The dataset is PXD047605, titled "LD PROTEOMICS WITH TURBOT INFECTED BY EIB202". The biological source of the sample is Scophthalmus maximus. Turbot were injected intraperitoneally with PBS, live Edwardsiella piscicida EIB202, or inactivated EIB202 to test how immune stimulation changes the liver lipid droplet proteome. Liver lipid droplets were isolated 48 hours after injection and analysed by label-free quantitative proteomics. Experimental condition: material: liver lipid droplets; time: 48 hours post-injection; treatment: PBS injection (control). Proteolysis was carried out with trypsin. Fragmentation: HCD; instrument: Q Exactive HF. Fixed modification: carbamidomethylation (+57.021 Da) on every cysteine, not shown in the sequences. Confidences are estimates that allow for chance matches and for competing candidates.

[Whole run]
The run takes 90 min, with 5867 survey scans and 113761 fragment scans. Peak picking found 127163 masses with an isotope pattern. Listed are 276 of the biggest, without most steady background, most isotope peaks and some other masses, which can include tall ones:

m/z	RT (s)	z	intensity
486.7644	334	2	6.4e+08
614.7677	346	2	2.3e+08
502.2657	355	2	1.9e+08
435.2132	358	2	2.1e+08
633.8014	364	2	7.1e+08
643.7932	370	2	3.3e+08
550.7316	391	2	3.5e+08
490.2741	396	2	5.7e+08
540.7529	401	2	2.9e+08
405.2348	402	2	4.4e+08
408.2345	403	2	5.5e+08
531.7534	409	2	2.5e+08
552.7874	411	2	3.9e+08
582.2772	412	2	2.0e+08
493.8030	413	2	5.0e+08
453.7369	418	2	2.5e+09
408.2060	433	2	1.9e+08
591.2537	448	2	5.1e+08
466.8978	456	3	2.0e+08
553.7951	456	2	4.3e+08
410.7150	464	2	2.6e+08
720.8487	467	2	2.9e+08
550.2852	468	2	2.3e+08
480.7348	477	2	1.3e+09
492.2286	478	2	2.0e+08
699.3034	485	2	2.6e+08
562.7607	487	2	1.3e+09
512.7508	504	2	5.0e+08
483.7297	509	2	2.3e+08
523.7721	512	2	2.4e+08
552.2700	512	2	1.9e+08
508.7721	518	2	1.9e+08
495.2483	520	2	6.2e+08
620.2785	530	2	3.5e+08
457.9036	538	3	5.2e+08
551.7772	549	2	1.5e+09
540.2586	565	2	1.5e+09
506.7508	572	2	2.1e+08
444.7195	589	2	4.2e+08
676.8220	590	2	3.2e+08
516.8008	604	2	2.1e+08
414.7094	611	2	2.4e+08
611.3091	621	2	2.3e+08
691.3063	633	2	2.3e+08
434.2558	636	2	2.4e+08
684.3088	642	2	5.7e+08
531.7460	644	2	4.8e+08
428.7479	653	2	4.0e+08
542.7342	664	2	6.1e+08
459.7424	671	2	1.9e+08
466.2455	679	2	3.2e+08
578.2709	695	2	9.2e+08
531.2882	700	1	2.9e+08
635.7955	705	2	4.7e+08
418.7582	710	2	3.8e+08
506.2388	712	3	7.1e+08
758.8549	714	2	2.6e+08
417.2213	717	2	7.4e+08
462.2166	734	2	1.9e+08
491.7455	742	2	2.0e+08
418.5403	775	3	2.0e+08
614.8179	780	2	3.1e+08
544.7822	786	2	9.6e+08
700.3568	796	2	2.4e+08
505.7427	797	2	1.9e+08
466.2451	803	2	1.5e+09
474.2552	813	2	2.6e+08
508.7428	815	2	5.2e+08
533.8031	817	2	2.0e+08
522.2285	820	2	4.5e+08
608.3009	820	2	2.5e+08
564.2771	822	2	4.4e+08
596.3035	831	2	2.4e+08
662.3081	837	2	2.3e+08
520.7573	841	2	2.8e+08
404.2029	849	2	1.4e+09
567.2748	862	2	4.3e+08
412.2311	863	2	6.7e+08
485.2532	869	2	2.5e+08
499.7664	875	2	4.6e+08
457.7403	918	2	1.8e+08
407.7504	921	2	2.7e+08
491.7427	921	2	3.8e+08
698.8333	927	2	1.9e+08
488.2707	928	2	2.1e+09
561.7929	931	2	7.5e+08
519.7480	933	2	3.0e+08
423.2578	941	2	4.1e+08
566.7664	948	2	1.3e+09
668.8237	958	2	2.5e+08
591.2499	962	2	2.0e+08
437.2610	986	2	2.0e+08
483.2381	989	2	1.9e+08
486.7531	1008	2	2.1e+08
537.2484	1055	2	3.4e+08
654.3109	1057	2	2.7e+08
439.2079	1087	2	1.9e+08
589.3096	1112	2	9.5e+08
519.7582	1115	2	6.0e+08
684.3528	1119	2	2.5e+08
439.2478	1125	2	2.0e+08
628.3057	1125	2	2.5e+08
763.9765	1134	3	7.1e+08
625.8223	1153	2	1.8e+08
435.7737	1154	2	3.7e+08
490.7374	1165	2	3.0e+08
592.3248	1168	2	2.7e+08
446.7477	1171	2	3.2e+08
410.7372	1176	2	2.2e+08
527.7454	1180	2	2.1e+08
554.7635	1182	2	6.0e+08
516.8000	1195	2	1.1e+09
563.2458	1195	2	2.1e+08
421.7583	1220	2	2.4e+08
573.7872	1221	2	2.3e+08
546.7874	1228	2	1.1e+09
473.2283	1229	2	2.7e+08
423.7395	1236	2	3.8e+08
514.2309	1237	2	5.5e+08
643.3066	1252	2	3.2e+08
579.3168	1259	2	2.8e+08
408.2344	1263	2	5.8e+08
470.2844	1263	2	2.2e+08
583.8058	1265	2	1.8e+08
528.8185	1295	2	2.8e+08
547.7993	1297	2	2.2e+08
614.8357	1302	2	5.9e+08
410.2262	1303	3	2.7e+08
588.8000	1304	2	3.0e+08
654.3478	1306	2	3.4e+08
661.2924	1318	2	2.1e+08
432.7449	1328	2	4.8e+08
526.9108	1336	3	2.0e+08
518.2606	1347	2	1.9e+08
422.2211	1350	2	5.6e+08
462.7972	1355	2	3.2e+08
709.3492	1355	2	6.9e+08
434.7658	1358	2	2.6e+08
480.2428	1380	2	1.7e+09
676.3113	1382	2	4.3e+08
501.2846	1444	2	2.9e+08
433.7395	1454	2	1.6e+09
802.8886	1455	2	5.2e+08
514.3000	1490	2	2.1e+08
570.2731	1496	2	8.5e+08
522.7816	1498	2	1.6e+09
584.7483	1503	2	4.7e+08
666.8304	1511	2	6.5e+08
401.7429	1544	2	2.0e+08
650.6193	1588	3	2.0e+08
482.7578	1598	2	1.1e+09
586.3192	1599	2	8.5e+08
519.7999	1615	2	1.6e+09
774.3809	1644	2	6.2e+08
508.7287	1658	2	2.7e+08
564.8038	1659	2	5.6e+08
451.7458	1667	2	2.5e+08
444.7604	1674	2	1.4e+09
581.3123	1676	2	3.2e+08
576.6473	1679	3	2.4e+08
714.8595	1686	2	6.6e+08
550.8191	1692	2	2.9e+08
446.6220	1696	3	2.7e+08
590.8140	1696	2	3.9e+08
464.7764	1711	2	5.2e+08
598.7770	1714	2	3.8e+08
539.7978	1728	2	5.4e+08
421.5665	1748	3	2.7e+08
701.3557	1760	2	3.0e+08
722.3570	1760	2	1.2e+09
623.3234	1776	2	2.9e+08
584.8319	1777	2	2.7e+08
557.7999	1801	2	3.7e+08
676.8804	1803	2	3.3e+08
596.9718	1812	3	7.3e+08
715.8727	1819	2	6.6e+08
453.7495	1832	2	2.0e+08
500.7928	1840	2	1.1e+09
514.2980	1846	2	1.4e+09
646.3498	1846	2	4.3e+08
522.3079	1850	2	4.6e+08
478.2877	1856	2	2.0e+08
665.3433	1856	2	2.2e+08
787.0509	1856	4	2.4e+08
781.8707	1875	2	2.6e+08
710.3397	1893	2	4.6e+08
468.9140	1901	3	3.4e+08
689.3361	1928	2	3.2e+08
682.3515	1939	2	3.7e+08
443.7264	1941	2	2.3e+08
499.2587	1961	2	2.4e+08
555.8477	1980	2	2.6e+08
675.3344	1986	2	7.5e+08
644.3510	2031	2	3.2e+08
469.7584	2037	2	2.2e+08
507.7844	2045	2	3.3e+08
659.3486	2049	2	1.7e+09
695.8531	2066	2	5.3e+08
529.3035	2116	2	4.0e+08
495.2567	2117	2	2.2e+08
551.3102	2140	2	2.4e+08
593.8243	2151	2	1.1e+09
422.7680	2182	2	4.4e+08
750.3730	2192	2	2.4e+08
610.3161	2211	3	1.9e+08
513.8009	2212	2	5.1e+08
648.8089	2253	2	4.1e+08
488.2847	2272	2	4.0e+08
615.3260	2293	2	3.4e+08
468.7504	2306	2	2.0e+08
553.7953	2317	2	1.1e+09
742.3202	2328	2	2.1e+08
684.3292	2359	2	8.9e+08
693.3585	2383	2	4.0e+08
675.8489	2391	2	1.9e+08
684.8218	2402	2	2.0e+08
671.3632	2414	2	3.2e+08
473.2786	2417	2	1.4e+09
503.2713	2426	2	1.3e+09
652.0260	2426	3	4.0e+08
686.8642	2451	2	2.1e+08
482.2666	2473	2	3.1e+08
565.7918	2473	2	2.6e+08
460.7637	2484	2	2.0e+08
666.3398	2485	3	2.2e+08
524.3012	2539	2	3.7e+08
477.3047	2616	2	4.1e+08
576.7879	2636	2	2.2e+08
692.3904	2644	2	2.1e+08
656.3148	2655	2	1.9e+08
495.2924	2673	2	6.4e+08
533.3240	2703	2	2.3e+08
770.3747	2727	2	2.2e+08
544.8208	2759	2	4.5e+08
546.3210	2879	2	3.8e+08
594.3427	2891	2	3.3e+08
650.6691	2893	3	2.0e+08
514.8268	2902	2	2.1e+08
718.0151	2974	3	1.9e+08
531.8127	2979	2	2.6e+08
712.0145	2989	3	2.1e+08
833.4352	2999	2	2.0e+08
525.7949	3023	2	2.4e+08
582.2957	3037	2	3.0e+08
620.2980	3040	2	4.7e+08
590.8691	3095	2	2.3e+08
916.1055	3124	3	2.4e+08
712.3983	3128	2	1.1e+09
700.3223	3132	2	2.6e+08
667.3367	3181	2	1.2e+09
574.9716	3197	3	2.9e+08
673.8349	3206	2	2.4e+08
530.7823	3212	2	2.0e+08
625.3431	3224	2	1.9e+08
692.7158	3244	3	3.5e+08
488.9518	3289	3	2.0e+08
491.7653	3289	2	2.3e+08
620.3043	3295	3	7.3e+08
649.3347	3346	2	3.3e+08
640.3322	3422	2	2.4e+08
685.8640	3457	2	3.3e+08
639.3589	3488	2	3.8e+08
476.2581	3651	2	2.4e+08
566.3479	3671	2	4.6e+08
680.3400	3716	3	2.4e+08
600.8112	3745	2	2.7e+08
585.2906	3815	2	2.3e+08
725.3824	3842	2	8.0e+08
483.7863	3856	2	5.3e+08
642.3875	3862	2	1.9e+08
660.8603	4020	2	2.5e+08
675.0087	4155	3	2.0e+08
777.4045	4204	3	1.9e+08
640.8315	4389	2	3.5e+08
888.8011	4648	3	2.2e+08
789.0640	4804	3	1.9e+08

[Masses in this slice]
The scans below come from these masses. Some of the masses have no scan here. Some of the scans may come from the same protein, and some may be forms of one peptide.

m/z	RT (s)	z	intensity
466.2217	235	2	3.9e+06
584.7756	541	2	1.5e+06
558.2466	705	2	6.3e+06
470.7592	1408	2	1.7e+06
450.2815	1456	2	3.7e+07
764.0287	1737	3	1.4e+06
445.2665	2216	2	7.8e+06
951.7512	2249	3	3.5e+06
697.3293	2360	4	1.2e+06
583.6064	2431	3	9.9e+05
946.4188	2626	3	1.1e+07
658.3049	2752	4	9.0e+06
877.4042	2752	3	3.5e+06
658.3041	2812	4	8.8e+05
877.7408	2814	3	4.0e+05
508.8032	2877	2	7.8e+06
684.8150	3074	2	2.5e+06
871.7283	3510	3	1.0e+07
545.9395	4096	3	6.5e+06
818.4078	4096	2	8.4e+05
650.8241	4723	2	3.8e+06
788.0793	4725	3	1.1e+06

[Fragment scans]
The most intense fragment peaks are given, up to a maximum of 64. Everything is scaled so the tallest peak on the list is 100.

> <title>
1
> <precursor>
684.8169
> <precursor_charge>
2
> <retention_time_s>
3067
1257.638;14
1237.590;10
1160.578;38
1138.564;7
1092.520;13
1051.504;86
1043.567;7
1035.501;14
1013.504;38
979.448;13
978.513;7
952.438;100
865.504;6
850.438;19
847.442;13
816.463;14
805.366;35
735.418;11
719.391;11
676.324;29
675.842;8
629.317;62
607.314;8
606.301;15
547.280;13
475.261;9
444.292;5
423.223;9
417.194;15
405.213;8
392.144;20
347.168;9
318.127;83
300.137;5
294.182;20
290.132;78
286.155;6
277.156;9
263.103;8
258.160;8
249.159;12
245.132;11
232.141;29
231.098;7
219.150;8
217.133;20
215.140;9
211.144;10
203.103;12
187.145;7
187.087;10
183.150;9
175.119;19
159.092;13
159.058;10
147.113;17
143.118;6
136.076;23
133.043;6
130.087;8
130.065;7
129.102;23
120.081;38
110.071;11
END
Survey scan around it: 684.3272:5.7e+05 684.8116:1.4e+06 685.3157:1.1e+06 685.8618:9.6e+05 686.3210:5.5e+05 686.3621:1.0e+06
Interpreted peaks: 952.438 (y8) | 1051.504 (y9) | 318.127 (b2) | 290.132 (a2) | 120.081 (immonium F) | 805.366 (y7) | 676.324 (y6) | 232.141 (y2) | 175.119 (y1) | 417.194 (b3) | 547.280 (y5) | 159.092 (immonium W) | 203.103 (int(ET-CO)) | 1237.590 (y10) | 347.168 (y3) | 258.160 (int(WV-CO)) | 231.098 (int(ET)) | 286.155 (int(WV))
Best match: MWVFEETVDGR
ID confidence: near certain, 99%
Source protein: Glycerol-3-phosphate dehydrogenase [NAD(+)] (F2P81_011093, A0A6A4SXM0)

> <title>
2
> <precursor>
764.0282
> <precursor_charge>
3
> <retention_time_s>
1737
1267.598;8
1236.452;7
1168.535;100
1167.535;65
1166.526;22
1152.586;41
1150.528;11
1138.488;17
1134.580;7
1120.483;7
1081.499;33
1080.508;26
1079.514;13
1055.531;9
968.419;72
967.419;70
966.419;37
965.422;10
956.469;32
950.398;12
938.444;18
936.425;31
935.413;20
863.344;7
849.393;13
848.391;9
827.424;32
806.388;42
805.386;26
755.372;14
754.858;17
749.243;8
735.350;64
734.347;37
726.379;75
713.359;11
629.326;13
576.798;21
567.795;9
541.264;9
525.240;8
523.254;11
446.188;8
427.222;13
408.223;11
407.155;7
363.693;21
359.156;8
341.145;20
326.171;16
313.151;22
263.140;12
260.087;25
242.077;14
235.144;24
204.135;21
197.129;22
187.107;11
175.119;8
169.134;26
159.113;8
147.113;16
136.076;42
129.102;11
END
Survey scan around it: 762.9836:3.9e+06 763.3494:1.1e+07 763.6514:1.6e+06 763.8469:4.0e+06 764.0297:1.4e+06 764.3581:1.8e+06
Interpreted peaks: 726.379 (y6) | 136.076 (immonium Y) | 1152.586 (y10) | 827.424 (y7) | 956.469 (y8) | 235.144 (a2) | 363.693 (y6++) | 576.798 (y10++) | 1138.488 (b11) | 326.171 (int(PVE)) | 427.222 (int(PVET)) | 629.326 (y5) | 263.140 (b2) | 1055.531 (y9) | 567.795 (y10-H2O++) | 359.156 (int(DTAA)) | 175.119 (y1) | 1134.580 (y10-H2O) | 1120.483 (b11-H2O)
Best match: YVSEATEDTAAPVETPPEEVR
ID confidence: very likely, 90%
Source protein: Phosphodiesterase (SMAX5B_020924, A0A2U9CXA0)

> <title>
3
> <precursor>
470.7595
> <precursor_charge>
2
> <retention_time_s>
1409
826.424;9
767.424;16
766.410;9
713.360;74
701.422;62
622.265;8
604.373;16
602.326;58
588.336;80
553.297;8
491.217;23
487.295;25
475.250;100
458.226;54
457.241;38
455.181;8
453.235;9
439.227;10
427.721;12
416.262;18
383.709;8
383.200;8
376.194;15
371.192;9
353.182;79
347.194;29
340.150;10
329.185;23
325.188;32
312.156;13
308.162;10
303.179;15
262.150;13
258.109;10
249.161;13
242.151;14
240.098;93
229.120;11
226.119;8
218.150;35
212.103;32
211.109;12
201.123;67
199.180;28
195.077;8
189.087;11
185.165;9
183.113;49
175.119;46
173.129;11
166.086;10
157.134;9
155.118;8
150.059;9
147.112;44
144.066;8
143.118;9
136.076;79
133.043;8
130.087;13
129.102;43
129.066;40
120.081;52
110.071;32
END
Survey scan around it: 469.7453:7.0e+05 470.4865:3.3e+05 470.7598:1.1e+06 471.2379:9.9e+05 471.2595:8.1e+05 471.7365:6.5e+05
Interpreted peaks: 475.250 (y4) | 240.098 (b2) | 588.336 (y5) | 353.182 (b3) | 201.123 (y2-NH3) | 701.422 (y6) | 458.226 (y4-NH3) | 147.112 (y1) | 129.102 (y1-H2O) | 457.241 (y4-H2O) | 218.150 (y2) | 325.188 (a3) | 212.103 (a2) | 347.194 (y3) | 329.185 (y3-H2O) | 242.151 (int(QL)) | 130.087 (y1-NH3) | 258.109 (int(QE)) | 371.192 (int(IQE))
Best match: (pyro)-QQLIQEAK
ID confidence: near certain, 99%
Source protein: Phosphodiesterase (SMAX5B_020924, A0A2U9CXA0)

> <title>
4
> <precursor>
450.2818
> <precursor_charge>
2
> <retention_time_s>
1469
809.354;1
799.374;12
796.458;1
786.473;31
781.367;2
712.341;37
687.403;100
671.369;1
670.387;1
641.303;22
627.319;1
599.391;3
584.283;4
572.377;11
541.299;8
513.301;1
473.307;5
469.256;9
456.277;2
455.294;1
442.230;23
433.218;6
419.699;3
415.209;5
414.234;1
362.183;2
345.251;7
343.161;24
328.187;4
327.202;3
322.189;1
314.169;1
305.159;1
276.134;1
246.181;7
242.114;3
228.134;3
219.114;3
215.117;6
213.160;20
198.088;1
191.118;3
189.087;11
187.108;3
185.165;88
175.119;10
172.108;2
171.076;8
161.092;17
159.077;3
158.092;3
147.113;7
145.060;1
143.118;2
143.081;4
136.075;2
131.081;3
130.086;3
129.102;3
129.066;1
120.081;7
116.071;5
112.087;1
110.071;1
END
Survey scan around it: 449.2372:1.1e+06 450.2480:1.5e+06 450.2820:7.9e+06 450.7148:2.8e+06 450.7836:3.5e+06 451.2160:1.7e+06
Interpreted peaks: 687.403 (y6) | 185.165 (a2) | 786.473 (y7) | 343.161 (int(DVQ)) | 442.230 (int(VDVQ)) | 213.160 (b2) | 572.377 (y5) | 147.113 (y1) | 246.181 (y2) | 345.251 (y3) | 473.307 (y4) | 328.187 (b3) | 228.134 (int(VQ)) | 130.086 (y1-NH3) | 129.102 (y1-H2O) | 327.202 (int(VQV)) | 456.277 (y4-NH3) | 314.169 (int(VDV))
Best match: LVDVQVVK
ID confidence: near certain, 99%
Source protein: Phosphodiesterase (SMAX5B_020924, A0A2U9CXA0)
Probable co-eluting peptide: TSAGDFFR (2+), giving 175.119 (y1) | 189.087 (b2) | 322.189 (y2) | 469.256 (y3) | 584.283 (y4) | 641.303 (y5) | 712.341 (y6) | 799.374 (y7)

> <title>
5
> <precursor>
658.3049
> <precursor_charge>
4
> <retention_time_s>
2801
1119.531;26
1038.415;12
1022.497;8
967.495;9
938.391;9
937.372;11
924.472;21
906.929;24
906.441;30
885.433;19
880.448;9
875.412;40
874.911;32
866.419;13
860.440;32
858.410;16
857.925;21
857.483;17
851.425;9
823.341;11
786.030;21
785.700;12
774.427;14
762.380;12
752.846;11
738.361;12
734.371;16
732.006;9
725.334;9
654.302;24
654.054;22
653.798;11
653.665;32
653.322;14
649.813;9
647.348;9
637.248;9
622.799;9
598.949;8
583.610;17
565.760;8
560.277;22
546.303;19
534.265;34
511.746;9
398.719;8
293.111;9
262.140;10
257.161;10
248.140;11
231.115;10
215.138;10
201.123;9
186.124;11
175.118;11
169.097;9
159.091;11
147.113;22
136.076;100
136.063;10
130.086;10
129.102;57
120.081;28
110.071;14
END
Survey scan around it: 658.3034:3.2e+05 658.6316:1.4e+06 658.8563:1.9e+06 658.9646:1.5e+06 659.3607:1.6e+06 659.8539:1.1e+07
Interpreted peaks: 136.076 (immonium Y) | 875.412 (y15++ M+1) | 534.265 (y4) | 874.911 (y15++) | 120.081 (immonium F) | 654.302 (parent-NH3++++ M+1) | 654.054 (parent-NH3++++) | 786.030 (y20+++ M+1) | 583.610 (y15+++) | 734.371 (y6) | 110.071 (immonium H) | 785.700 (y20+++) | 175.118 (y1) | 752.846 (y13++) | 248.140 (a2) | 653.798 (parent-H2O++++) | 732.006 (b19+++) | 647.348 (y5) | 565.760 (y10++)
Best match: QFYEEGKPFTCLDGSHSIPFDR
ID confidence: very likely, 90%
Source protein: Phosphodiesterase (SMAX5B_020924, A0A2U9CXA0)

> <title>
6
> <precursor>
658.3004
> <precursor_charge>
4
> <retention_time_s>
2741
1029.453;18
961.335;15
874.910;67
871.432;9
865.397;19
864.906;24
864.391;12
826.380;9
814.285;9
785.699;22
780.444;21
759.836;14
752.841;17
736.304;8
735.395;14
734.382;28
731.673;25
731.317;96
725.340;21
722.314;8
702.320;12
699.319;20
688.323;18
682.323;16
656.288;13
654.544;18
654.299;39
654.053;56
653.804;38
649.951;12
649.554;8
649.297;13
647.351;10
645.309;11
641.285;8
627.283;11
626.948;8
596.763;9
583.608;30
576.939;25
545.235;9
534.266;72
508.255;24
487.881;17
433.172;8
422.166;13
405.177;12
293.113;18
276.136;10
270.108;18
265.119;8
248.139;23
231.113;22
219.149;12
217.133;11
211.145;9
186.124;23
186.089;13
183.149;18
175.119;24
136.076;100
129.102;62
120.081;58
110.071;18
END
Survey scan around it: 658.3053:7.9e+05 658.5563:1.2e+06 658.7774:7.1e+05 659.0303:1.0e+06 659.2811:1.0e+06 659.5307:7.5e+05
The same precursor as scan 5. The peaks in common include scan 5's y1, y4, y5, y6, y13++, y15++, y15+++ and y20+++.
Interpreted peaks: 136.076 (immonium Y) | 534.266 (y4) | 874.910 (y15++) | 120.081 (immonium F) | 654.053 (parent-NH3++++) | 654.299 (parent-NH3++++ M+1) | 653.804 (parent-H2O++++) | 583.608 (y15+++) | 734.382 (y6) | 508.255 (y9++) | 175.119 (y1) | 248.139 (a2) | 186.124 (int(GK)) | 785.699 (y20+++) | 110.071 (immonium H) | 293.113 (int(YE)) | 183.149 (int(IP-CO)) | 688.323 (y18+++) | 654.544 (parent-NH3++++ M+2) | 752.841 (y13++) | 422.166 (b3-NH3) | 702.320 (y12++) | 864.391 (b7-H2O) | 645.309 (y17+++) | 276.136 (b2) | 647.351 (y5) | 871.432 (y7) | 826.380 (y14++) | 211.145 (int(IP)) | 265.119 (int(YE-CO)) | 736.304 (b6-H2O)
Best match: QFYEEGKPFTCLDGSHSIPFDR
ID confidence: very likely, 90%
Source protein: Phosphodiesterase (SMAX5B_020924, A0A2U9CXA0)

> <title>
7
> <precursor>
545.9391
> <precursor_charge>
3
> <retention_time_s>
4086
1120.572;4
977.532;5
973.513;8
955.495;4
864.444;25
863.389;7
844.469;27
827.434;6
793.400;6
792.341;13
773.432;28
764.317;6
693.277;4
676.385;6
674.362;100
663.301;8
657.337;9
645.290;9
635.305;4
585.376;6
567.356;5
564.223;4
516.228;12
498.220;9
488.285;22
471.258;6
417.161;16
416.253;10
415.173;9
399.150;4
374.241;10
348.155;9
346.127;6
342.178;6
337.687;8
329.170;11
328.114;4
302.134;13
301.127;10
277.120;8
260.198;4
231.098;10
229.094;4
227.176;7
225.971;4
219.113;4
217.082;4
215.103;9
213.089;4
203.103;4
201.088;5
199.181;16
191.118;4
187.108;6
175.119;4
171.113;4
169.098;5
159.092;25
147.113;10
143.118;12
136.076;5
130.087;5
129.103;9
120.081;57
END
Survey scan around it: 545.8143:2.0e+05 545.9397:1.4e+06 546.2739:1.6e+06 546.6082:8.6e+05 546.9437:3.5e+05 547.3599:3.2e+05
Interpreted peaks: 674.362 (y5) | 120.081 (immonium F) | 773.432 (y6) | 844.469 (y7) | 159.092 (immonium W) | 488.285 (y4) | 417.161 (int(DTEA)) | 792.341 (b7) | 302.134 (int(TEA)) | 516.228 (b5) | 143.118 (int(AV-CO)) | 329.170 (y5-NH3++) | 147.113 (y1) | 231.098 (int(TE)) | 374.241 (y3) | 215.103 (b2) | 348.155 (int(EAF)) | 129.103 (y1-H2O) | 415.173 (int(WNN)) | 498.220 (b5-H2O) | 645.290 (b6-H2O) | 657.337 (y5-NH3) | 663.301 (b6) | 277.120 (int(FE)) | 337.687 (y5++) | 973.513 (y8) | 863.389 (b8) | 187.108 (a2) | 471.258 (y4-NH3) | 342.178 (int(NNL)) | 346.127 (int(DTE)) | 827.434 (y7-NH3) | 201.088 (int(EA)) | 130.087 (y1-NH3) | 229.094 (int(NN)) | 219.113 (int(AF)) | 1120.572 (y9) | 328.114 (int(DTE-H2O)) | 635.305 (a6) | 171.113 (int(AV)) | 213.089 (int(TE-H2O)) | 203.103 (int(TE-CO)) | 191.118 (int(AF-CO)) | 217.082 (int(DT)) | 955.495 (y8-H2O) | 260.198 (y2)
Best match: VDTEAFEAVWNNLK
ID confidence: near certain, 99%
Source protein: Phosphodiesterase (SMAX5B_020924, A0A2U9CXA0)

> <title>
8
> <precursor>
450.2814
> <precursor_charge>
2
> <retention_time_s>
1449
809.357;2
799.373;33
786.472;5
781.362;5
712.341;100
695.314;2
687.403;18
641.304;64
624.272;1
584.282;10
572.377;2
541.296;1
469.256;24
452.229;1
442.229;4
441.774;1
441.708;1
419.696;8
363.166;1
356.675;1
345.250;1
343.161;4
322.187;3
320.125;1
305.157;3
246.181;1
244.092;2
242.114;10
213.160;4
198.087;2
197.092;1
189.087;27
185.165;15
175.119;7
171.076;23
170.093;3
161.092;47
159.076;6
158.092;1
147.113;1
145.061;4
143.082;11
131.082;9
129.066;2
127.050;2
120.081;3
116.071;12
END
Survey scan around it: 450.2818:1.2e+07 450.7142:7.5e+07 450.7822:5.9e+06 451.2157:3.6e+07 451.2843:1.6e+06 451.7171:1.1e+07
Same precursor as scan 4 and at about the same time. Shared peaks include scan 4's b2, y1, y2, y3, y5, y6 and y7.
Interpreted peaks: 687.403 (y6) | 185.165 (a2) | 786.472 (y7) | 213.160 (b2) | 572.377 (y5) | 147.113 (y1) | 345.250 (y3) | 246.181 (y2)
Best match: LVDVQVVK
ID confidence: very likely, 90%
Source protein: Phosphodiesterase (SMAX5B_020924, A0A2U9CXA0)
Probable co-eluting peptide: TSAGDFFR (2+), giving 175.119 (y1) | 189.087 (b2) | 322.187 (y2) | 469.256 (y3) | 584.282 (y4) | 641.304 (y5) | 712.341 (y6) | 799.373 (y7)

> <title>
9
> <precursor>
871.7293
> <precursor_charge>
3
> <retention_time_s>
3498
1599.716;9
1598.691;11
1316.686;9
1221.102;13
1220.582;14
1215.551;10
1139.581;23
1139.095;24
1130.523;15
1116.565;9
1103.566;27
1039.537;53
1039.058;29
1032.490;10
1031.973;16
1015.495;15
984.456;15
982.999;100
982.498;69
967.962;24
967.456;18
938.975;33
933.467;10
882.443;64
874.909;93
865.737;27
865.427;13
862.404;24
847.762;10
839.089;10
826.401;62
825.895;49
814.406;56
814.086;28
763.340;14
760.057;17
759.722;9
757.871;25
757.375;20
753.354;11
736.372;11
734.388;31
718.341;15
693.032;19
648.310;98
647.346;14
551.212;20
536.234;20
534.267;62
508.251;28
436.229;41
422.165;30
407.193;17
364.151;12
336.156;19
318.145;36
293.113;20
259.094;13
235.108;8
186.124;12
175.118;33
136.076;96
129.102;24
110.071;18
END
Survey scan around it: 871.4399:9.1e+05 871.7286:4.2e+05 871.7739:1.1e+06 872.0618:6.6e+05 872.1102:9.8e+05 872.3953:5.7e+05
Compared with scan 6, this peptide measures about 17.01 Da lighter. The peaks in common include that scan's y1, y4, y5, y6, y9++ and y15++.
Interpreted peaks: 136.076 (immonium Y) | 874.909 (y15++) | 534.267 (y4) | 436.229 (y7++) | 175.118 (y1) | 734.388 (y6) | 422.165 (b3) | 508.251 (y9++) | 865.737 (parent-H2O+++) | 967.962 (y17++ M+1) | 551.212 (b4) | 967.456 (y17++) | 110.071 (immonium H) | 1031.973 (y18++) | 1130.523 (y10) | 1015.495 (y9) | 647.346 (y5) | 1598.691 (b13)
Best match: (pyro)-QFYEEGKPFTCLDGSHSIPFDR
ID confidence: near certain, 99%
Source protein: Phosphodiesterase (SMAX5B_020924, A0A2U9CXA0)

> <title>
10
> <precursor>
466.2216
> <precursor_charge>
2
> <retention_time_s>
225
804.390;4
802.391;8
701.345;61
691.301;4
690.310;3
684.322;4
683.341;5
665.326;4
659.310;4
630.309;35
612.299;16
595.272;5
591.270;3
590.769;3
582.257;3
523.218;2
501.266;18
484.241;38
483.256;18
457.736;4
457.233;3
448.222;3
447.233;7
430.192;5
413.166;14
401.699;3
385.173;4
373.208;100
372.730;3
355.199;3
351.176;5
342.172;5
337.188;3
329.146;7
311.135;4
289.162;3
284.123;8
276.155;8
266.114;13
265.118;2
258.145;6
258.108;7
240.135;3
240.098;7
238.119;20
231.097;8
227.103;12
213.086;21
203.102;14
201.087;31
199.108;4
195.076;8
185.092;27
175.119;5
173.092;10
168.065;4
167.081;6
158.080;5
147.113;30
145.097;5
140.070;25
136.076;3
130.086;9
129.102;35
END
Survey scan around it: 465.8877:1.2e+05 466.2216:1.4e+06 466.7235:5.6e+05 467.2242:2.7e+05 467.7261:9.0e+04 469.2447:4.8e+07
Interpreted peaks: 373.208 (y3) | 701.345 (y6) | 484.241 (y4-NH3) | 129.102 (y1-H2O) | 630.309 (y5) | 201.087 (int(AE)) | 147.113 (y1) | 213.086 (b2-H2O) | 483.256 (y4-H2O) | 501.266 (y4) | 612.299 (y5-H2O) | 203.102 (a2) | 413.166 (b4-H2O) | 227.103 (int(PE)) | 173.092 (int(TA)) | 130.086 (y1-NH3) | 802.391 (y7) | 276.155 (y2) | 231.097 (b2) | 284.123 (b3-H2O) | 258.108 (int(EQ)) | 329.146 (int(AEQ)) | 240.098 (int(EQ-H2O)) | 258.145 (y2-H2O) | 351.176 (y6++) | 683.341 (y6-H2O) | 342.172 (y6-H2O++) | 430.192 (int(TAEQ)) | 145.097 (int(TA-CO)) | 311.135 (int(AEQ-H2O)) | 684.322 (y6-NH3) | 199.108 (int(PE-CO)) | 355.199 (y3-H2O) | 401.699 (y7++)
Best match: ETAEQPEK
ID confidence: near certain, 99%
Source protein: Phosphodiesterase (SMAX5B_020924, A0A2U9CXA0)

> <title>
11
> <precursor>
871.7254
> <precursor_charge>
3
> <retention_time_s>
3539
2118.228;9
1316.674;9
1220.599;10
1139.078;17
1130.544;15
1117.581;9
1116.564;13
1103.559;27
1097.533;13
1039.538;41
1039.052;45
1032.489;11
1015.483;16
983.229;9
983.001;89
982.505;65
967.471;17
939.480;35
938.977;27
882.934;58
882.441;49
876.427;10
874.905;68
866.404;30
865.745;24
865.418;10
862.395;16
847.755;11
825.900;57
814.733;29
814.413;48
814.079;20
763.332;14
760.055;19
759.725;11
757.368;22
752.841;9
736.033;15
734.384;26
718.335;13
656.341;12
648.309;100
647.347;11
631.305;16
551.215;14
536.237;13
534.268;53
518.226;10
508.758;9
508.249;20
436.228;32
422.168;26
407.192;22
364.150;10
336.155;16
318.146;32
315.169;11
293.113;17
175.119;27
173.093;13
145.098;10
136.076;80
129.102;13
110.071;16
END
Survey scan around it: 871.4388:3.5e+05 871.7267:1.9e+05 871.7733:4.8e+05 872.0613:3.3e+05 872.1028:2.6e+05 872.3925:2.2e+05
The same precursor as scan 9. The peaks in common include scan 9's y5, y6, y7++, y9, y9++, y10, y15++ and y17++.
Interpreted peaks: 136.076 (immonium Y) | 874.905 (y15++) | 534.268 (y4) | 436.228 (y7++) | 866.404 (y15-NH3++) | 175.119 (y1) | 734.384 (y6) | 422.168 (b3) | 508.249 (y9++) | 967.471 (y17++) | 110.071 (immonium H) | 1015.483 (y9) | 1130.544 (y10) | 551.215 (b4) | 647.347 (y5) | 315.169 (y5-H2O++) | 752.841 (y13++)
Best match: (pyro)-QFYEEGKPFTCLDGSHSIPFDR
ID confidence: near certain, 99%
Source protein: Phosphodiesterase (SMAX5B_020924, A0A2U9CXA0)

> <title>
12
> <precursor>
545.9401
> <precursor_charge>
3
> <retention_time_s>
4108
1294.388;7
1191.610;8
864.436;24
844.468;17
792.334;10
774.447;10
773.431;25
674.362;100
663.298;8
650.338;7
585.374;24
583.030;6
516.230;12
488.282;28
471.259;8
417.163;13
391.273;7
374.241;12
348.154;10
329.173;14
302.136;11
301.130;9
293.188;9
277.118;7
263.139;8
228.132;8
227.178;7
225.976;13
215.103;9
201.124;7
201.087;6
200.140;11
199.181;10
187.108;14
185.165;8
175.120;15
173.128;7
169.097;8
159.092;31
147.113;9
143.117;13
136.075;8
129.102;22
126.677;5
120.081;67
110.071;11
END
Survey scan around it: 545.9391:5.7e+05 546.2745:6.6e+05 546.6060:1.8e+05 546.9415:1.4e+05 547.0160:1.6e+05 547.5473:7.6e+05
The same precursor as scan 7 and at about the same time. Recurring here: scan 7's b6, b7, y1, y3, y4, y5, y6 and y7.
Interpreted peaks: 674.362 (y5) | 120.081 (immonium F) | 159.092 (immonium W) | 488.282 (y4) | 773.431 (y6) | 129.102 (y1-H2O) | 844.468 (y7) | 187.108 (a2) | 329.173 (y5-NH3++) | 417.163 (int(DTEA)) | 516.230 (b5) | 374.241 (y3) | 200.140 (int(NL-CO)) | 302.136 (int(TEA)) | 792.334 (b7) | 348.154 (int(EAF)) | 215.103 (b2) | 147.113 (y1) | 301.130 (int(WN)) | 1191.610 (y10) | 228.132 (int(NL)) | 663.298 (b6) | 471.259 (y4-NH3) | 277.118 (int(FE)) | 201.087 (int(EA))
Best match: VDTEAFEAVWNNLK
ID confidence: near certain, 99%
Source protein: Phosphodiesterase (SMAX5B_020924, A0A2U9CXA0)

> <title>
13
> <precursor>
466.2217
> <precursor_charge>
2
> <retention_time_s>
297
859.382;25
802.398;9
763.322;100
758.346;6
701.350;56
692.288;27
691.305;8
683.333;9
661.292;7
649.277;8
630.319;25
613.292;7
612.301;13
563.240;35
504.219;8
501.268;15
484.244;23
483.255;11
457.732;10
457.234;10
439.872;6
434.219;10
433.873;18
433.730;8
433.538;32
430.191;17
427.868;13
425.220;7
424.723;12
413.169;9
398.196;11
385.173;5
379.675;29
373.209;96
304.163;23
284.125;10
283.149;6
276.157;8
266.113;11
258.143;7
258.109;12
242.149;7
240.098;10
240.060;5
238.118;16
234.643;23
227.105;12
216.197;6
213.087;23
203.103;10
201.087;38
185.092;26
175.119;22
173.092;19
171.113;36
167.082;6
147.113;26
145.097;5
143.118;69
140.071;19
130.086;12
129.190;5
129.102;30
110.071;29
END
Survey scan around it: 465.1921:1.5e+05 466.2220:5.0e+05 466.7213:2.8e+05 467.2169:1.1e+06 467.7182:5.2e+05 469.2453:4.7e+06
Same precursor as scan 10. The peaks in common include that scan's y1, y2, y3, y4, y5, y6 and y7.
Interpreted peaks: 373.209 (y3) | 701.350 (y6) | 129.102 (y1-H2O) | 147.113 (y1) | 630.319 (y5) | 213.087 (b2-H2O) | 484.244 (y4-NH3) | 501.268 (y4) | 612.301 (y5-H2O) | 130.086 (y1-NH3) | 483.255 (y4-H2O) | 203.103 (a2) | 284.125 (b3-H2O) | 683.333 (y6-H2O) | 802.398 (y7) | 413.169 (b4-H2O) | 276.157 (y2) | 258.143 (y2-H2O) | 613.292 (y5-NH3)
Best match: ETAEQPEK
ID confidence: near certain, 99%
Source protein: Phosphodiesterase (SMAX5B_020924, A0A2U9CXA0)
Probable co-eluting peptide: AVAESGDER (2+), giving 171.113 (b2) | 175.119 (y1) | 242.149 (b3) | 304.163 (y2) | 563.240 (y5) | 692.288 (y6) | 763.322 (y7)

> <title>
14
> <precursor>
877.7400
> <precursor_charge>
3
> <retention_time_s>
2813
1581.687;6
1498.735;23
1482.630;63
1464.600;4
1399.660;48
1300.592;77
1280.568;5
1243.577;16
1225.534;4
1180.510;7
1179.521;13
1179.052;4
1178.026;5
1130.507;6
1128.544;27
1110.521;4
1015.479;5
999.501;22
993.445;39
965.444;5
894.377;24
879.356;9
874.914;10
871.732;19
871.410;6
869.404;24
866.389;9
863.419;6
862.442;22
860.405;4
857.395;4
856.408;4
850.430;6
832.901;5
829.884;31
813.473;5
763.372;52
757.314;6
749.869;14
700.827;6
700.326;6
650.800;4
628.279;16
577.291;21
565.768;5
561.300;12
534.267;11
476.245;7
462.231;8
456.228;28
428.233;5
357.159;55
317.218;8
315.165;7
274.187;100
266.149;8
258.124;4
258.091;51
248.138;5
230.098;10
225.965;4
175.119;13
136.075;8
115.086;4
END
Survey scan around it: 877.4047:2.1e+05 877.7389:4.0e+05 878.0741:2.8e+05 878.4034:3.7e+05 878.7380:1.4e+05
Interpreted peaks: 871.732 (parent-NH3+++) | 175.119 (y1) | 534.267 (y4) | 874.914 (y15++) | 866.389 (y15-NH3++) | 136.075 (immonium Y) | 1130.507 (y10) | 871.410 (parent-H2O+++) | 248.138 (a2) | 1178.026 (y20++) | 565.768 (y10++) | 1015.479 (y9) | 258.124 (b2-H2O)
Best match: QFYEEGKPFTCLDGSHSIPFDR via the M+1 peak
ID confidence: toss-up, 45%
Source protein: Phosphodiesterase (SMAX5B_020924, A0A2U9CXA0), if the peptide is right

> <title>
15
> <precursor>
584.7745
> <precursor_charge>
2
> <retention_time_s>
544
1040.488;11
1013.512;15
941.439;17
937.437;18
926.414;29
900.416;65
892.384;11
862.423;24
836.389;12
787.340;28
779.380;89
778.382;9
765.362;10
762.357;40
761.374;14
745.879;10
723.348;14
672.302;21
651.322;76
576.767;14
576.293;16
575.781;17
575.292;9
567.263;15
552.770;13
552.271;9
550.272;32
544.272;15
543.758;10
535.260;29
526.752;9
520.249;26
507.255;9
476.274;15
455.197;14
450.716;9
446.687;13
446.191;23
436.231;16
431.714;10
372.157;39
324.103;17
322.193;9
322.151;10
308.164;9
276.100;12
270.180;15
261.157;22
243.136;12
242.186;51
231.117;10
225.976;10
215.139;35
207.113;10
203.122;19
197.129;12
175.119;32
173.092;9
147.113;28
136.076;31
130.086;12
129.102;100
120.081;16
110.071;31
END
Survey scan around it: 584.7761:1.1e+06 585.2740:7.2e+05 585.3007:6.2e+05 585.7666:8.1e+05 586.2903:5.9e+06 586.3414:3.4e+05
Interpreted peaks: 779.380 (y6) | 651.322 (y5) | 762.357 (y6-NH3) | 372.157 (b3-H2O) | 215.139 (a2) | 175.119 (y1) | 550.272 (y4) | 926.414 (y7) | 520.249 (y8++) | 862.423 (y7-CH4SO) | 120.081 (immonium F) | 436.231 (y3) | 455.197 (y7-NH3++) | 761.374 (y6-H2O) | 243.136 (b2)
Best match: ELM(ox)QTNNFR
ID confidence: near certain, 99%
Source protein: Glycerol-3-phosphate dehydrogenase [NAD(+)] (F2P81_011093, A0A6A4SXM0)

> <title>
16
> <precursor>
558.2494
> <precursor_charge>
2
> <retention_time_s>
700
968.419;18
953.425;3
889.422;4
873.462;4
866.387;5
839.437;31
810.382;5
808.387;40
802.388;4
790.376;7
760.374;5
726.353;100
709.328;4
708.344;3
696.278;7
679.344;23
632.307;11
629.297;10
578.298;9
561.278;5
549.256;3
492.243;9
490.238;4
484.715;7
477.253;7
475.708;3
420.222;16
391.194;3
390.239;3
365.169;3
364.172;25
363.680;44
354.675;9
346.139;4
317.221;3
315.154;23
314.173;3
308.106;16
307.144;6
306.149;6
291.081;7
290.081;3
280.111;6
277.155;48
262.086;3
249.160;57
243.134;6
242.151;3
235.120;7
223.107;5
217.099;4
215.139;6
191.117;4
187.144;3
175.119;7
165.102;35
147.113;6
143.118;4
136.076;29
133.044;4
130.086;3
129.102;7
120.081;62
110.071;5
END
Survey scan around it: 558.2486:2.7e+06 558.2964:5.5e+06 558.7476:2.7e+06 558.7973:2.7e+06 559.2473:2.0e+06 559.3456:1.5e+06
Interpreted peaks: 120.081 (immonium F) | 808.387 (y7) | 679.344 (y6) | 968.419 (y8) | 308.106 (b2) | 578.298 (y5) | 129.102 (y1-H2O) | 790.376 (y7-H2O) | 484.715 (y8++) | 477.253 (y4) | 280.111 (a2) | 147.113 (y1) | 307.144 (y2) | 133.044 (immonium C(cam)) | 130.086 (y1-NH3) | 475.708 (y8-H2O++)
Best match: FCETTIGCK
ID confidence: near certain, 99%
Source protein: Glycerol-3-phosphate dehydrogenase [NAD(+)] (F2P81_011093, A0A6A4SXM0)

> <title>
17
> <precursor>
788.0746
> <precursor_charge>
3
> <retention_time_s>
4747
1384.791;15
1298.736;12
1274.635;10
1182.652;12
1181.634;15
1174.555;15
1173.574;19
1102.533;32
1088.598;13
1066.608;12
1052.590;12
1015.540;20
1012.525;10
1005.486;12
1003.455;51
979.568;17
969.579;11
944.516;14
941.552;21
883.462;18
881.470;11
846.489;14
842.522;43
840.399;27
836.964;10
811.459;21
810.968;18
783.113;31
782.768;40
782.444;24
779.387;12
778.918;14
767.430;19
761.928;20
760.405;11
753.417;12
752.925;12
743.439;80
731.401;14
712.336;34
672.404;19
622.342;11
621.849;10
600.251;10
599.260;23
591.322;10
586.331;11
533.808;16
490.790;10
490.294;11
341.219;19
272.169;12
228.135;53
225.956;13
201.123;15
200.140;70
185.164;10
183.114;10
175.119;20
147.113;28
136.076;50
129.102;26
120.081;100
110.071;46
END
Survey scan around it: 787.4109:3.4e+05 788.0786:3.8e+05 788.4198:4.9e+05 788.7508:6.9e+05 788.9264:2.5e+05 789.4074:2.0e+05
Interpreted peaks: 120.081 (immonium F) | 200.140 (a2) | 228.135 (b2) | 1003.455 (y7) | 136.076 (immonium Y) | 712.336 (y5) | 1102.533 (y8) | 147.113 (y1) | 840.399 (y6) | 129.102 (y1-H2O) | 599.260 (y4) | 941.552 (b8) | 761.928 (b13++) | 1173.574 (y9) | 341.219 (b3) | 731.401 (b6) | 1088.598 (b9) | 752.925 (b13-H2O++) | 753.417 (b13-NH3++) | 586.331 (b10-H2O++) | 622.342 (b11-NH3++) | 621.849 (b11-H2O++)
Best match: NLIDKFPLFTAVYQICYEK
ID confidence: near certain, 99%
Source protein: Glycerol-3-phosphate dehydrogenase [NAD(+)] (F2P81_011093, A0A6A4SXM0)

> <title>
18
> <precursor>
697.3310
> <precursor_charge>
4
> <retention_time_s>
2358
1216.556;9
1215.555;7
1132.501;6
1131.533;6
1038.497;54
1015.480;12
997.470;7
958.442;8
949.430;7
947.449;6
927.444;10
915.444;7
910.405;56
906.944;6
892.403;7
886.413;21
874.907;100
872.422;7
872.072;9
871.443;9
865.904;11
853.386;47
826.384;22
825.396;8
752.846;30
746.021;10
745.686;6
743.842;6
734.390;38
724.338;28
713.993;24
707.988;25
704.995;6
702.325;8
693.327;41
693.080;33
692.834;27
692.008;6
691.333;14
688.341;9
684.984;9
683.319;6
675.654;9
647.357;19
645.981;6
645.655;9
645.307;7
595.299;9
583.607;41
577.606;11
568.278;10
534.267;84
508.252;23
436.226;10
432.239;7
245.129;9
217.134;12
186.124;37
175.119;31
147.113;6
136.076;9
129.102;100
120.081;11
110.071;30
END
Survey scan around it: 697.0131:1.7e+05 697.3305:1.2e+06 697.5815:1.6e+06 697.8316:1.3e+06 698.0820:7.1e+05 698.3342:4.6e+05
Relative to scan 5, the neutral mass is about 156.10 Da heavier. The peaks in common include scan 5's y1, y4, y5, y13++, y15++ and y15+++.
Interpreted peaks: 874.907 (y15++) | 534.267 (y4) | 910.405 (b7) | 1038.497 (b8) | 853.386 (b6) | 583.607 (y15+++) | 693.327 (y12-H2O++) | 734.390 (y6) | 186.124 (int(GK)) | 693.080 (parent-NH3++++) | 175.119 (y1) | 752.846 (y13++) | 110.071 (immonium H) | 724.338 (b5) | 692.834 (parent-H2O++++) | 713.993 (b18+++) | 508.252 (y9++) | 826.384 (y14++) | 886.413 (b14++) | 647.357 (y5) | 217.134 (int(PF-CO)) | 1015.480 (y9) | 865.904 (y15-H2O++) | 120.081 (immonium F) | 436.226 (y7++) | 568.278 (b9++) | 871.443 (y7) | 136.076 (immonium Y) | 684.984 (b17+++) | 245.129 (int(PF)) | 595.299 (b4) | 702.325 (y12++) | 958.442 (b16++) | 645.307 (y17+++) | 432.239 (b3) | 949.430 (b16-H2O++) | 892.403 (b7-H2O) | 997.470 (y9-H2O) | 743.842 (y13-H2O++)
Best match: RQFYEEGKPFTCLDGSHSIPFDR
ID confidence: near certain, 99%
Source protein: Phosphodiesterase (SMAX5B_020924, A0A2U9CXA0)

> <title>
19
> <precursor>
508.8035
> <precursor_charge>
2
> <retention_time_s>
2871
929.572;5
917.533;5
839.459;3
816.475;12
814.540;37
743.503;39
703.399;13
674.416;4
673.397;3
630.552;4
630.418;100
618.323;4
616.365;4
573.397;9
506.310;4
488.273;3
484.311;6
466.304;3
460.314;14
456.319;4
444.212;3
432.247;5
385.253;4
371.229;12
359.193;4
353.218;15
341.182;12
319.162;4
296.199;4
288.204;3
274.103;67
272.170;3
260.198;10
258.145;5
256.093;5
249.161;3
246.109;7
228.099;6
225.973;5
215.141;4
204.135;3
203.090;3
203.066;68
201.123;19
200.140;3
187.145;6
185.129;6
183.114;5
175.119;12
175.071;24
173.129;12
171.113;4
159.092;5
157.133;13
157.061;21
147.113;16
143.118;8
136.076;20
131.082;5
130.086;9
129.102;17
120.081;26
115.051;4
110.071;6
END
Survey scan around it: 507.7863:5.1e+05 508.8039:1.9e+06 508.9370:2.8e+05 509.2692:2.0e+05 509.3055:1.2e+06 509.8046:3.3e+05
Interpreted peaks: 630.418 (y6) | 203.066 (b2) | 274.103 (b3) | 743.503 (y7) | 814.540 (y8) | 175.071 (a2) | 129.102 (y1-H2O) | 147.113 (y1) | 460.314 (y4) | 157.133 (int(AL-CO)) | 371.229 (int(LGIS)) | 260.198 (y2) | 130.086 (y1-NH3) | 573.397 (y5) | 143.118 (int(LG-CO)) | 246.109 (a3) | 185.129 (int(AL)) | 256.093 (b3-H2O) | 258.145 (int(GIS)) | 929.572 (y9) | 171.113 (int(LG)) | 444.212 (b5)
Best match: SDALGISLIK
ID confidence: near certain, 99%
Source protein: Glycerol-3-phosphate dehydrogenase [NAD(+)] (F2P81_011093, A0A6A4SXM0)
Probable co-eluting peptide: VTLSALIDGK (2+), giving 201.123 (b2) | 204.135 (y2) | 319.162 (y3) | 432.247 (y4) | 616.365 (y6) | 703.399 (y7) | 917.533 (y9)

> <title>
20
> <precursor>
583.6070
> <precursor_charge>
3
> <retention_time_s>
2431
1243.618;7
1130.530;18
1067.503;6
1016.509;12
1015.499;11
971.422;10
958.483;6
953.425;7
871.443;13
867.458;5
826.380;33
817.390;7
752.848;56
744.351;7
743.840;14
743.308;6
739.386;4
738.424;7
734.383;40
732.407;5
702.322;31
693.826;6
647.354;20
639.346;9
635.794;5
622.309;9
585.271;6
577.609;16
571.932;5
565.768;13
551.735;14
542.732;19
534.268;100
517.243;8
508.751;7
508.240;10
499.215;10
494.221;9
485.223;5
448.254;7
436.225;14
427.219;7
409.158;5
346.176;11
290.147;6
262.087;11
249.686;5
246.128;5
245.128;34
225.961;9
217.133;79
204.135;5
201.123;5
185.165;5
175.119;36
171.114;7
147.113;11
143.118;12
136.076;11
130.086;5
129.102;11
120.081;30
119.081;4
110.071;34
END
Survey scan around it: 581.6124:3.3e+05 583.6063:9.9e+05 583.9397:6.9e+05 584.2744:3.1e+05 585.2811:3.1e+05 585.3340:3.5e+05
Compared with scan 6, this peptide measures about 881.37 Da lighter. The peaks in common include scan 6's y1, y4, y5, y6, y7, y12++, y13++ and y14++.
Interpreted peaks: 534.268 (y4) | 217.133 (a2) | 752.848 (y13++) | 734.383 (y6) | 175.119 (y1) | 110.071 (immonium H) | 245.128 (b2) | 826.380 (y14++) | 702.322 (y12++) | 120.081 (immonium F) | 647.354 (y5) | 542.732 (b10-H2O++) | 1130.530 (y10) | 577.609 (parent-H2O+++) | 551.735 (b10++) | 743.840 (y13-H2O++) | 436.225 (y7++) | 565.768 (y10++) | 871.443 (y7) | 1016.509 (y9 M+1) | 346.176 (b3) | 1015.499 (y9) | 262.087 (int(TC)) | 499.215 (b9-H2O++) | 622.309 (y11++) | 517.243 (y4-NH3) | 427.219 (y7-H2O++) | 1243.618 (y11) | 958.483 (y8) | 290.147 (y2) | 409.158 (int(FTC)) | 201.123 (int(SI))
Best match: PFTCLDGSHSIPFDR
ID confidence: near certain, 99%
Source protein: Phosphodiesterase (SMAX5B_020924, A0A2U9CXA0)

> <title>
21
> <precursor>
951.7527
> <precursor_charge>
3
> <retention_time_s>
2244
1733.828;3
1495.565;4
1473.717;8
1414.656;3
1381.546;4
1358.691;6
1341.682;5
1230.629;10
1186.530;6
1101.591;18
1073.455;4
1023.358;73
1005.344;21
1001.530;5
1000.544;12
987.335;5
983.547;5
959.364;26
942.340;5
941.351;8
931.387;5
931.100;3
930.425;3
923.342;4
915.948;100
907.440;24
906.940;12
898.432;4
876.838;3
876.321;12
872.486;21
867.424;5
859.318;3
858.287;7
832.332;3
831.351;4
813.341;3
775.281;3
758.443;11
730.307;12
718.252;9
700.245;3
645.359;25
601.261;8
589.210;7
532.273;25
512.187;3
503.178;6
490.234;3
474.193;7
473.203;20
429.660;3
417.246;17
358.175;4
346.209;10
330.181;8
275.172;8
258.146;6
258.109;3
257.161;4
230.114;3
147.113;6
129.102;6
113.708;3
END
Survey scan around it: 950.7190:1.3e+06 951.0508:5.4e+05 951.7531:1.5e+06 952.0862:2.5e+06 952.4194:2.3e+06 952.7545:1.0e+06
Interpreted peaks: 915.948 (y16++) | 1023.358 (b9) | 959.364 (b9-CH4SO) | 645.359 (y6) | 532.273 (y5) | 907.440 (y16-NH3++) | 872.486 (y8) | 1005.344 (b9-H2O) | 473.203 (int(PPYD)) | 1101.591 (y10) | 417.246 (y4) | 906.940 (y16-H2O++) | 1000.544 (y9) | 730.307 (int(PPYDQE)) | 876.321 (b8) | 758.443 (y7) | 1230.629 (y11) | 346.209 (y3) | 718.252 (b6) | 601.261 (int(PPYDQ)) | 275.172 (y2) | 1473.717 (y13) | 589.210 (b5) | 129.102 (y1-H2O) | 1358.691 (y12) | 147.113 (y1) | 503.178 (b9-H2O++) | 258.146 (y2-NH3) | 867.424 (y15++) | 358.175 (int(PPY)) | 257.161 (y2-H2O) | 1495.565 (b13) | 1733.828 (y15) | 230.114 (int(TQ)) | 700.245 (b6-H2O) | 429.660 (b8-H2O++) | 775.281 (b7) | 876.838 (b15++) | 512.187 (b9++) | 258.109 (int(QE))
Best match: KDDDDEGTM(ox)PPYDQETQNLIDAAQK
ID confidence: near certain, 99%
Source protein: Phosphodiesterase (SMAX5B_020924, A0A2U9CXA0)

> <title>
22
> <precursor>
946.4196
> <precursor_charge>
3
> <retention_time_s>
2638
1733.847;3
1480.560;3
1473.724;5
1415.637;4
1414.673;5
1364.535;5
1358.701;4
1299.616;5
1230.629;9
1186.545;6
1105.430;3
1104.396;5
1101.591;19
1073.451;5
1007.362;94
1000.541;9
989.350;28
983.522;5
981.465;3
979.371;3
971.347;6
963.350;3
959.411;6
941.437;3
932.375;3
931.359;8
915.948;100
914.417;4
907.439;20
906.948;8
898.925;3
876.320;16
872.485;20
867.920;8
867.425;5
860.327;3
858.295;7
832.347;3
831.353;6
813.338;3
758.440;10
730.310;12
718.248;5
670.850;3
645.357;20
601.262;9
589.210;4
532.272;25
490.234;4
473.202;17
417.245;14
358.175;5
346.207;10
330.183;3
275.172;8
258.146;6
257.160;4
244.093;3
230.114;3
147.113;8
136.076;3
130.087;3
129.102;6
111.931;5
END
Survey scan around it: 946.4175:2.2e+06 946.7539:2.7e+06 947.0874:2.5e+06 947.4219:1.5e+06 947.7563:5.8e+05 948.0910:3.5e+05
Relative to scan 21, this peptide measures about 16.00 Da lighter. The peaks in common include that scan's y9, y10, y11, y12, y13, y15, y15++ and y16++. Shifted by that mass: that scan's b9 to 1007.362.
Interpreted peaks: 915.948 (y16++) | 1007.362 (b9) | 989.350 (b9-H2O) | 532.272 (y5) | 907.439 (y16-NH3++) | 872.485 (y8) | 645.357 (y6) | 1101.591 (y10) | 473.202 (int(PPYD)) | 876.320 (b8) | 417.245 (y4) | 346.207 (y3) | 758.440 (y7) | 601.262 (int(PPYDQ)) | 1000.541 (y9) | 1230.629 (y11) | 275.172 (y2) | 906.948 (y16-H2O++) | 147.113 (y1) | 867.920 (y15++ M+1) | 129.102 (y1-H2O) | 258.146 (y2-NH3) | 1473.724 (y13) | 1364.535 (b12) | 983.522 (y9-NH3) | 867.425 (y15++) | 718.248 (b6) | 358.175 (int(PPY)) | 589.210 (b5) | 257.160 (y2-H2O) | 1358.701 (y12) | 230.114 (int(TQ)) | 136.076 (immonium Y) | 244.093 (int(DQ)) | 130.087 (y1-NH3) | 860.327 (b15-NH3++) | 1733.847 (y15) | 979.371 (a9) | 981.465 (y17++) | 670.850 (y12-H2O++)
Best match: KDDDDEGTMPPYDQETQNLIDAAQK
ID confidence: near certain, 99%
Source protein: Phosphodiesterase (SMAX5B_020924, A0A2U9CXA0)

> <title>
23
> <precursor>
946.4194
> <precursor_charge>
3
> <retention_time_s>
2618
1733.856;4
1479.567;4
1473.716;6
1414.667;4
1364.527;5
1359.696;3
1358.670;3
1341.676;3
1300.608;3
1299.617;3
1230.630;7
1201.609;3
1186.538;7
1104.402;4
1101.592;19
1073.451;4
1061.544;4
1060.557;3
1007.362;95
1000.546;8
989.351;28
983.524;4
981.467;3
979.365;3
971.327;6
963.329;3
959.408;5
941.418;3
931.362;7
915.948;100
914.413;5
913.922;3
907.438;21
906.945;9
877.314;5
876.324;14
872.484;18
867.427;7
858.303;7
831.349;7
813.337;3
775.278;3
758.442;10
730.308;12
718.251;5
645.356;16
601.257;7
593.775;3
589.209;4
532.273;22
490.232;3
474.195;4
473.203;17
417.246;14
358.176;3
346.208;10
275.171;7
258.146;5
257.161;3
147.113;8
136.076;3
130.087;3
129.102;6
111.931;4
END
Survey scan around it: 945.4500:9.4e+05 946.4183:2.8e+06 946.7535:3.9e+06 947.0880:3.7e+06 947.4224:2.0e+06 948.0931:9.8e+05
The same precursor as scan 22 and at about the same time. Shared peaks include that scan's y8, y9, y10, y11, y13, y15++, y16++ and y17++.
Interpreted peaks: 915.948 (y16++) | 1007.362 (b9) | 989.351 (b9-H2O) | 532.273 (y5) | 907.438 (y16-NH3++) | 1101.592 (y10) | 872.484 (y8) | 473.203 (int(PPYD)) | 645.356 (y6) | 876.324 (b8) | 417.246 (y4) | 730.308 (int(PPYDQE)) | 758.442 (y7) | 346.208 (y3) | 906.945 (y16-H2O++) | 1000.546 (y9) | 147.113 (y1) | 275.171 (y2) | 601.257 (int(PPYDQ)) | 858.303 (b8-H2O) | 1230.630 (y11) | 867.427 (y15++) | 129.102 (y1-H2O) | 1473.716 (y13) | 258.146 (y2-NH3) | 718.251 (b6) | 1364.527 (b12) | 983.524 (y9-NH3) | 1104.402 (b10) | 1479.567 (b13) | 589.209 (b5) | 1341.676 (y12-NH3) | 257.161 (y2-H2O) | 130.087 (y1-NH3) | 358.176 (int(PPY)) | 136.076 (immonium Y) | 979.365 (a9) | 775.278 (b7) | 981.467 (y17++)
Best match: KDDDDEGTMPPYDQETQNLIDAAQK
ID confidence: near certain, 99%
Source protein: Phosphodiesterase (SMAX5B_020924, A0A2U9CXA0)

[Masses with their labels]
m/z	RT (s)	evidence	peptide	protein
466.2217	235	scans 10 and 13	ETAEQPEK	Phosphodiesterase (A0A2U9CXA0)
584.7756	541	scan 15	ELM(ox)QTNNFR	Glycerol-3-phosphate dehydrogenase [NAD(+)] (A0A6A4SXM0)
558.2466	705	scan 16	FCETTIGCK	Glycerol-3-phosphate dehydrogenase [NAD(+)] (A0A6A4SXM0)
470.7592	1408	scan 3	(pyro)-QQLIQEAK	Phosphodiesterase (A0A2U9CXA0)
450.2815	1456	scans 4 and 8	LVDVQVVK	Phosphodiesterase (A0A2U9CXA0)
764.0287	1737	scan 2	YVSEATEDTAAPVETPPEEVR	Phosphodiesterase (A0A2U9CXA0)
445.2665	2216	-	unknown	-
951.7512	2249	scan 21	KDDDDEGTM(ox)PPYDQETQNLIDAAQK	Phosphodiesterase (A0A2U9CXA0)
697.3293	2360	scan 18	RQFYEEGKPFTCLDGSHSIPFDR	Phosphodiesterase (A0A2U9CXA0)
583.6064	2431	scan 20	PFTCLDGSHSIPFDR	Phosphodiesterase (A0A2U9CXA0)
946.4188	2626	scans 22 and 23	KDDDDEGTMPPYDQETQNLIDAAQK	Phosphodiesterase (A0A2U9CXA0)
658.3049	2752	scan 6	QFYEEGKPFTCLDGSHSIPFDR	Phosphodiesterase (A0A2U9CXA0)
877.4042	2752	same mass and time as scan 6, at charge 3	QFYEEGKPFTCLDGSHSIPFDR	Phosphodiesterase (A0A2U9CXA0)
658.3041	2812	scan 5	QFYEEGKPFTCLDGSHSIPFDR	Phosphodiesterase (A0A2U9CXA0)
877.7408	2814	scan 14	QFYEEGKPFTCLDGSHSIPFDR via the M+1 peak (only a guess)	Phosphodiesterase (A0A2U9CXA0), if the peptide is right
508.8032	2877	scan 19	SDALGISLIK	Glycerol-3-phosphate dehydrogenase [NAD(+)] (A0A6A4SXM0)
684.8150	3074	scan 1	MWVFEETVDGR	Glycerol-3-phosphate dehydrogenase [NAD(+)] (A0A6A4SXM0)
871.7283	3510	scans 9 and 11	(pyro)-QFYEEGKPFTCLDGSHSIPFDR	Phosphodiesterase (A0A2U9CXA0)
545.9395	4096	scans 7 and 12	VDTEAFEAVWNNLK	Phosphodiesterase (A0A2U9CXA0)
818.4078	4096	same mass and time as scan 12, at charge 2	VDTEAFEAVWNNLK	Phosphodiesterase (A0A2U9CXA0)
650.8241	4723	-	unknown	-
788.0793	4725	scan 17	NLIDKFPLFTAVYQICYEK	Glycerol-3-phosphate dehydrogenase [NAD(+)] (A0A6A4SXM0)

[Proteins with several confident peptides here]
- Scans 1, 15, 16, 17 and 19: 5 peptides of Glycerol-3-phosphate dehydrogenase [NAD(+)] (F2P81_011093, A0A6A4SXM0). These scans cover residues 74-84, 147-156, 197-205, 215-223 and 351-369 of its 386 residues.
- Scans 2, 3, 4, 5, 6, 7, 8, 9, 10, 11, 12, 13, 18, 20, 21, 22 and 23: 9 peptides of Phosphodiesterase (SMAX5B_020924, A0A2U9CXA0). These scans cover residues 677-699, 791-798, 808-815, 830-837, 912-925, 928-948 and 997-1021 of its 1177 residues. Scan 14 may belong here too.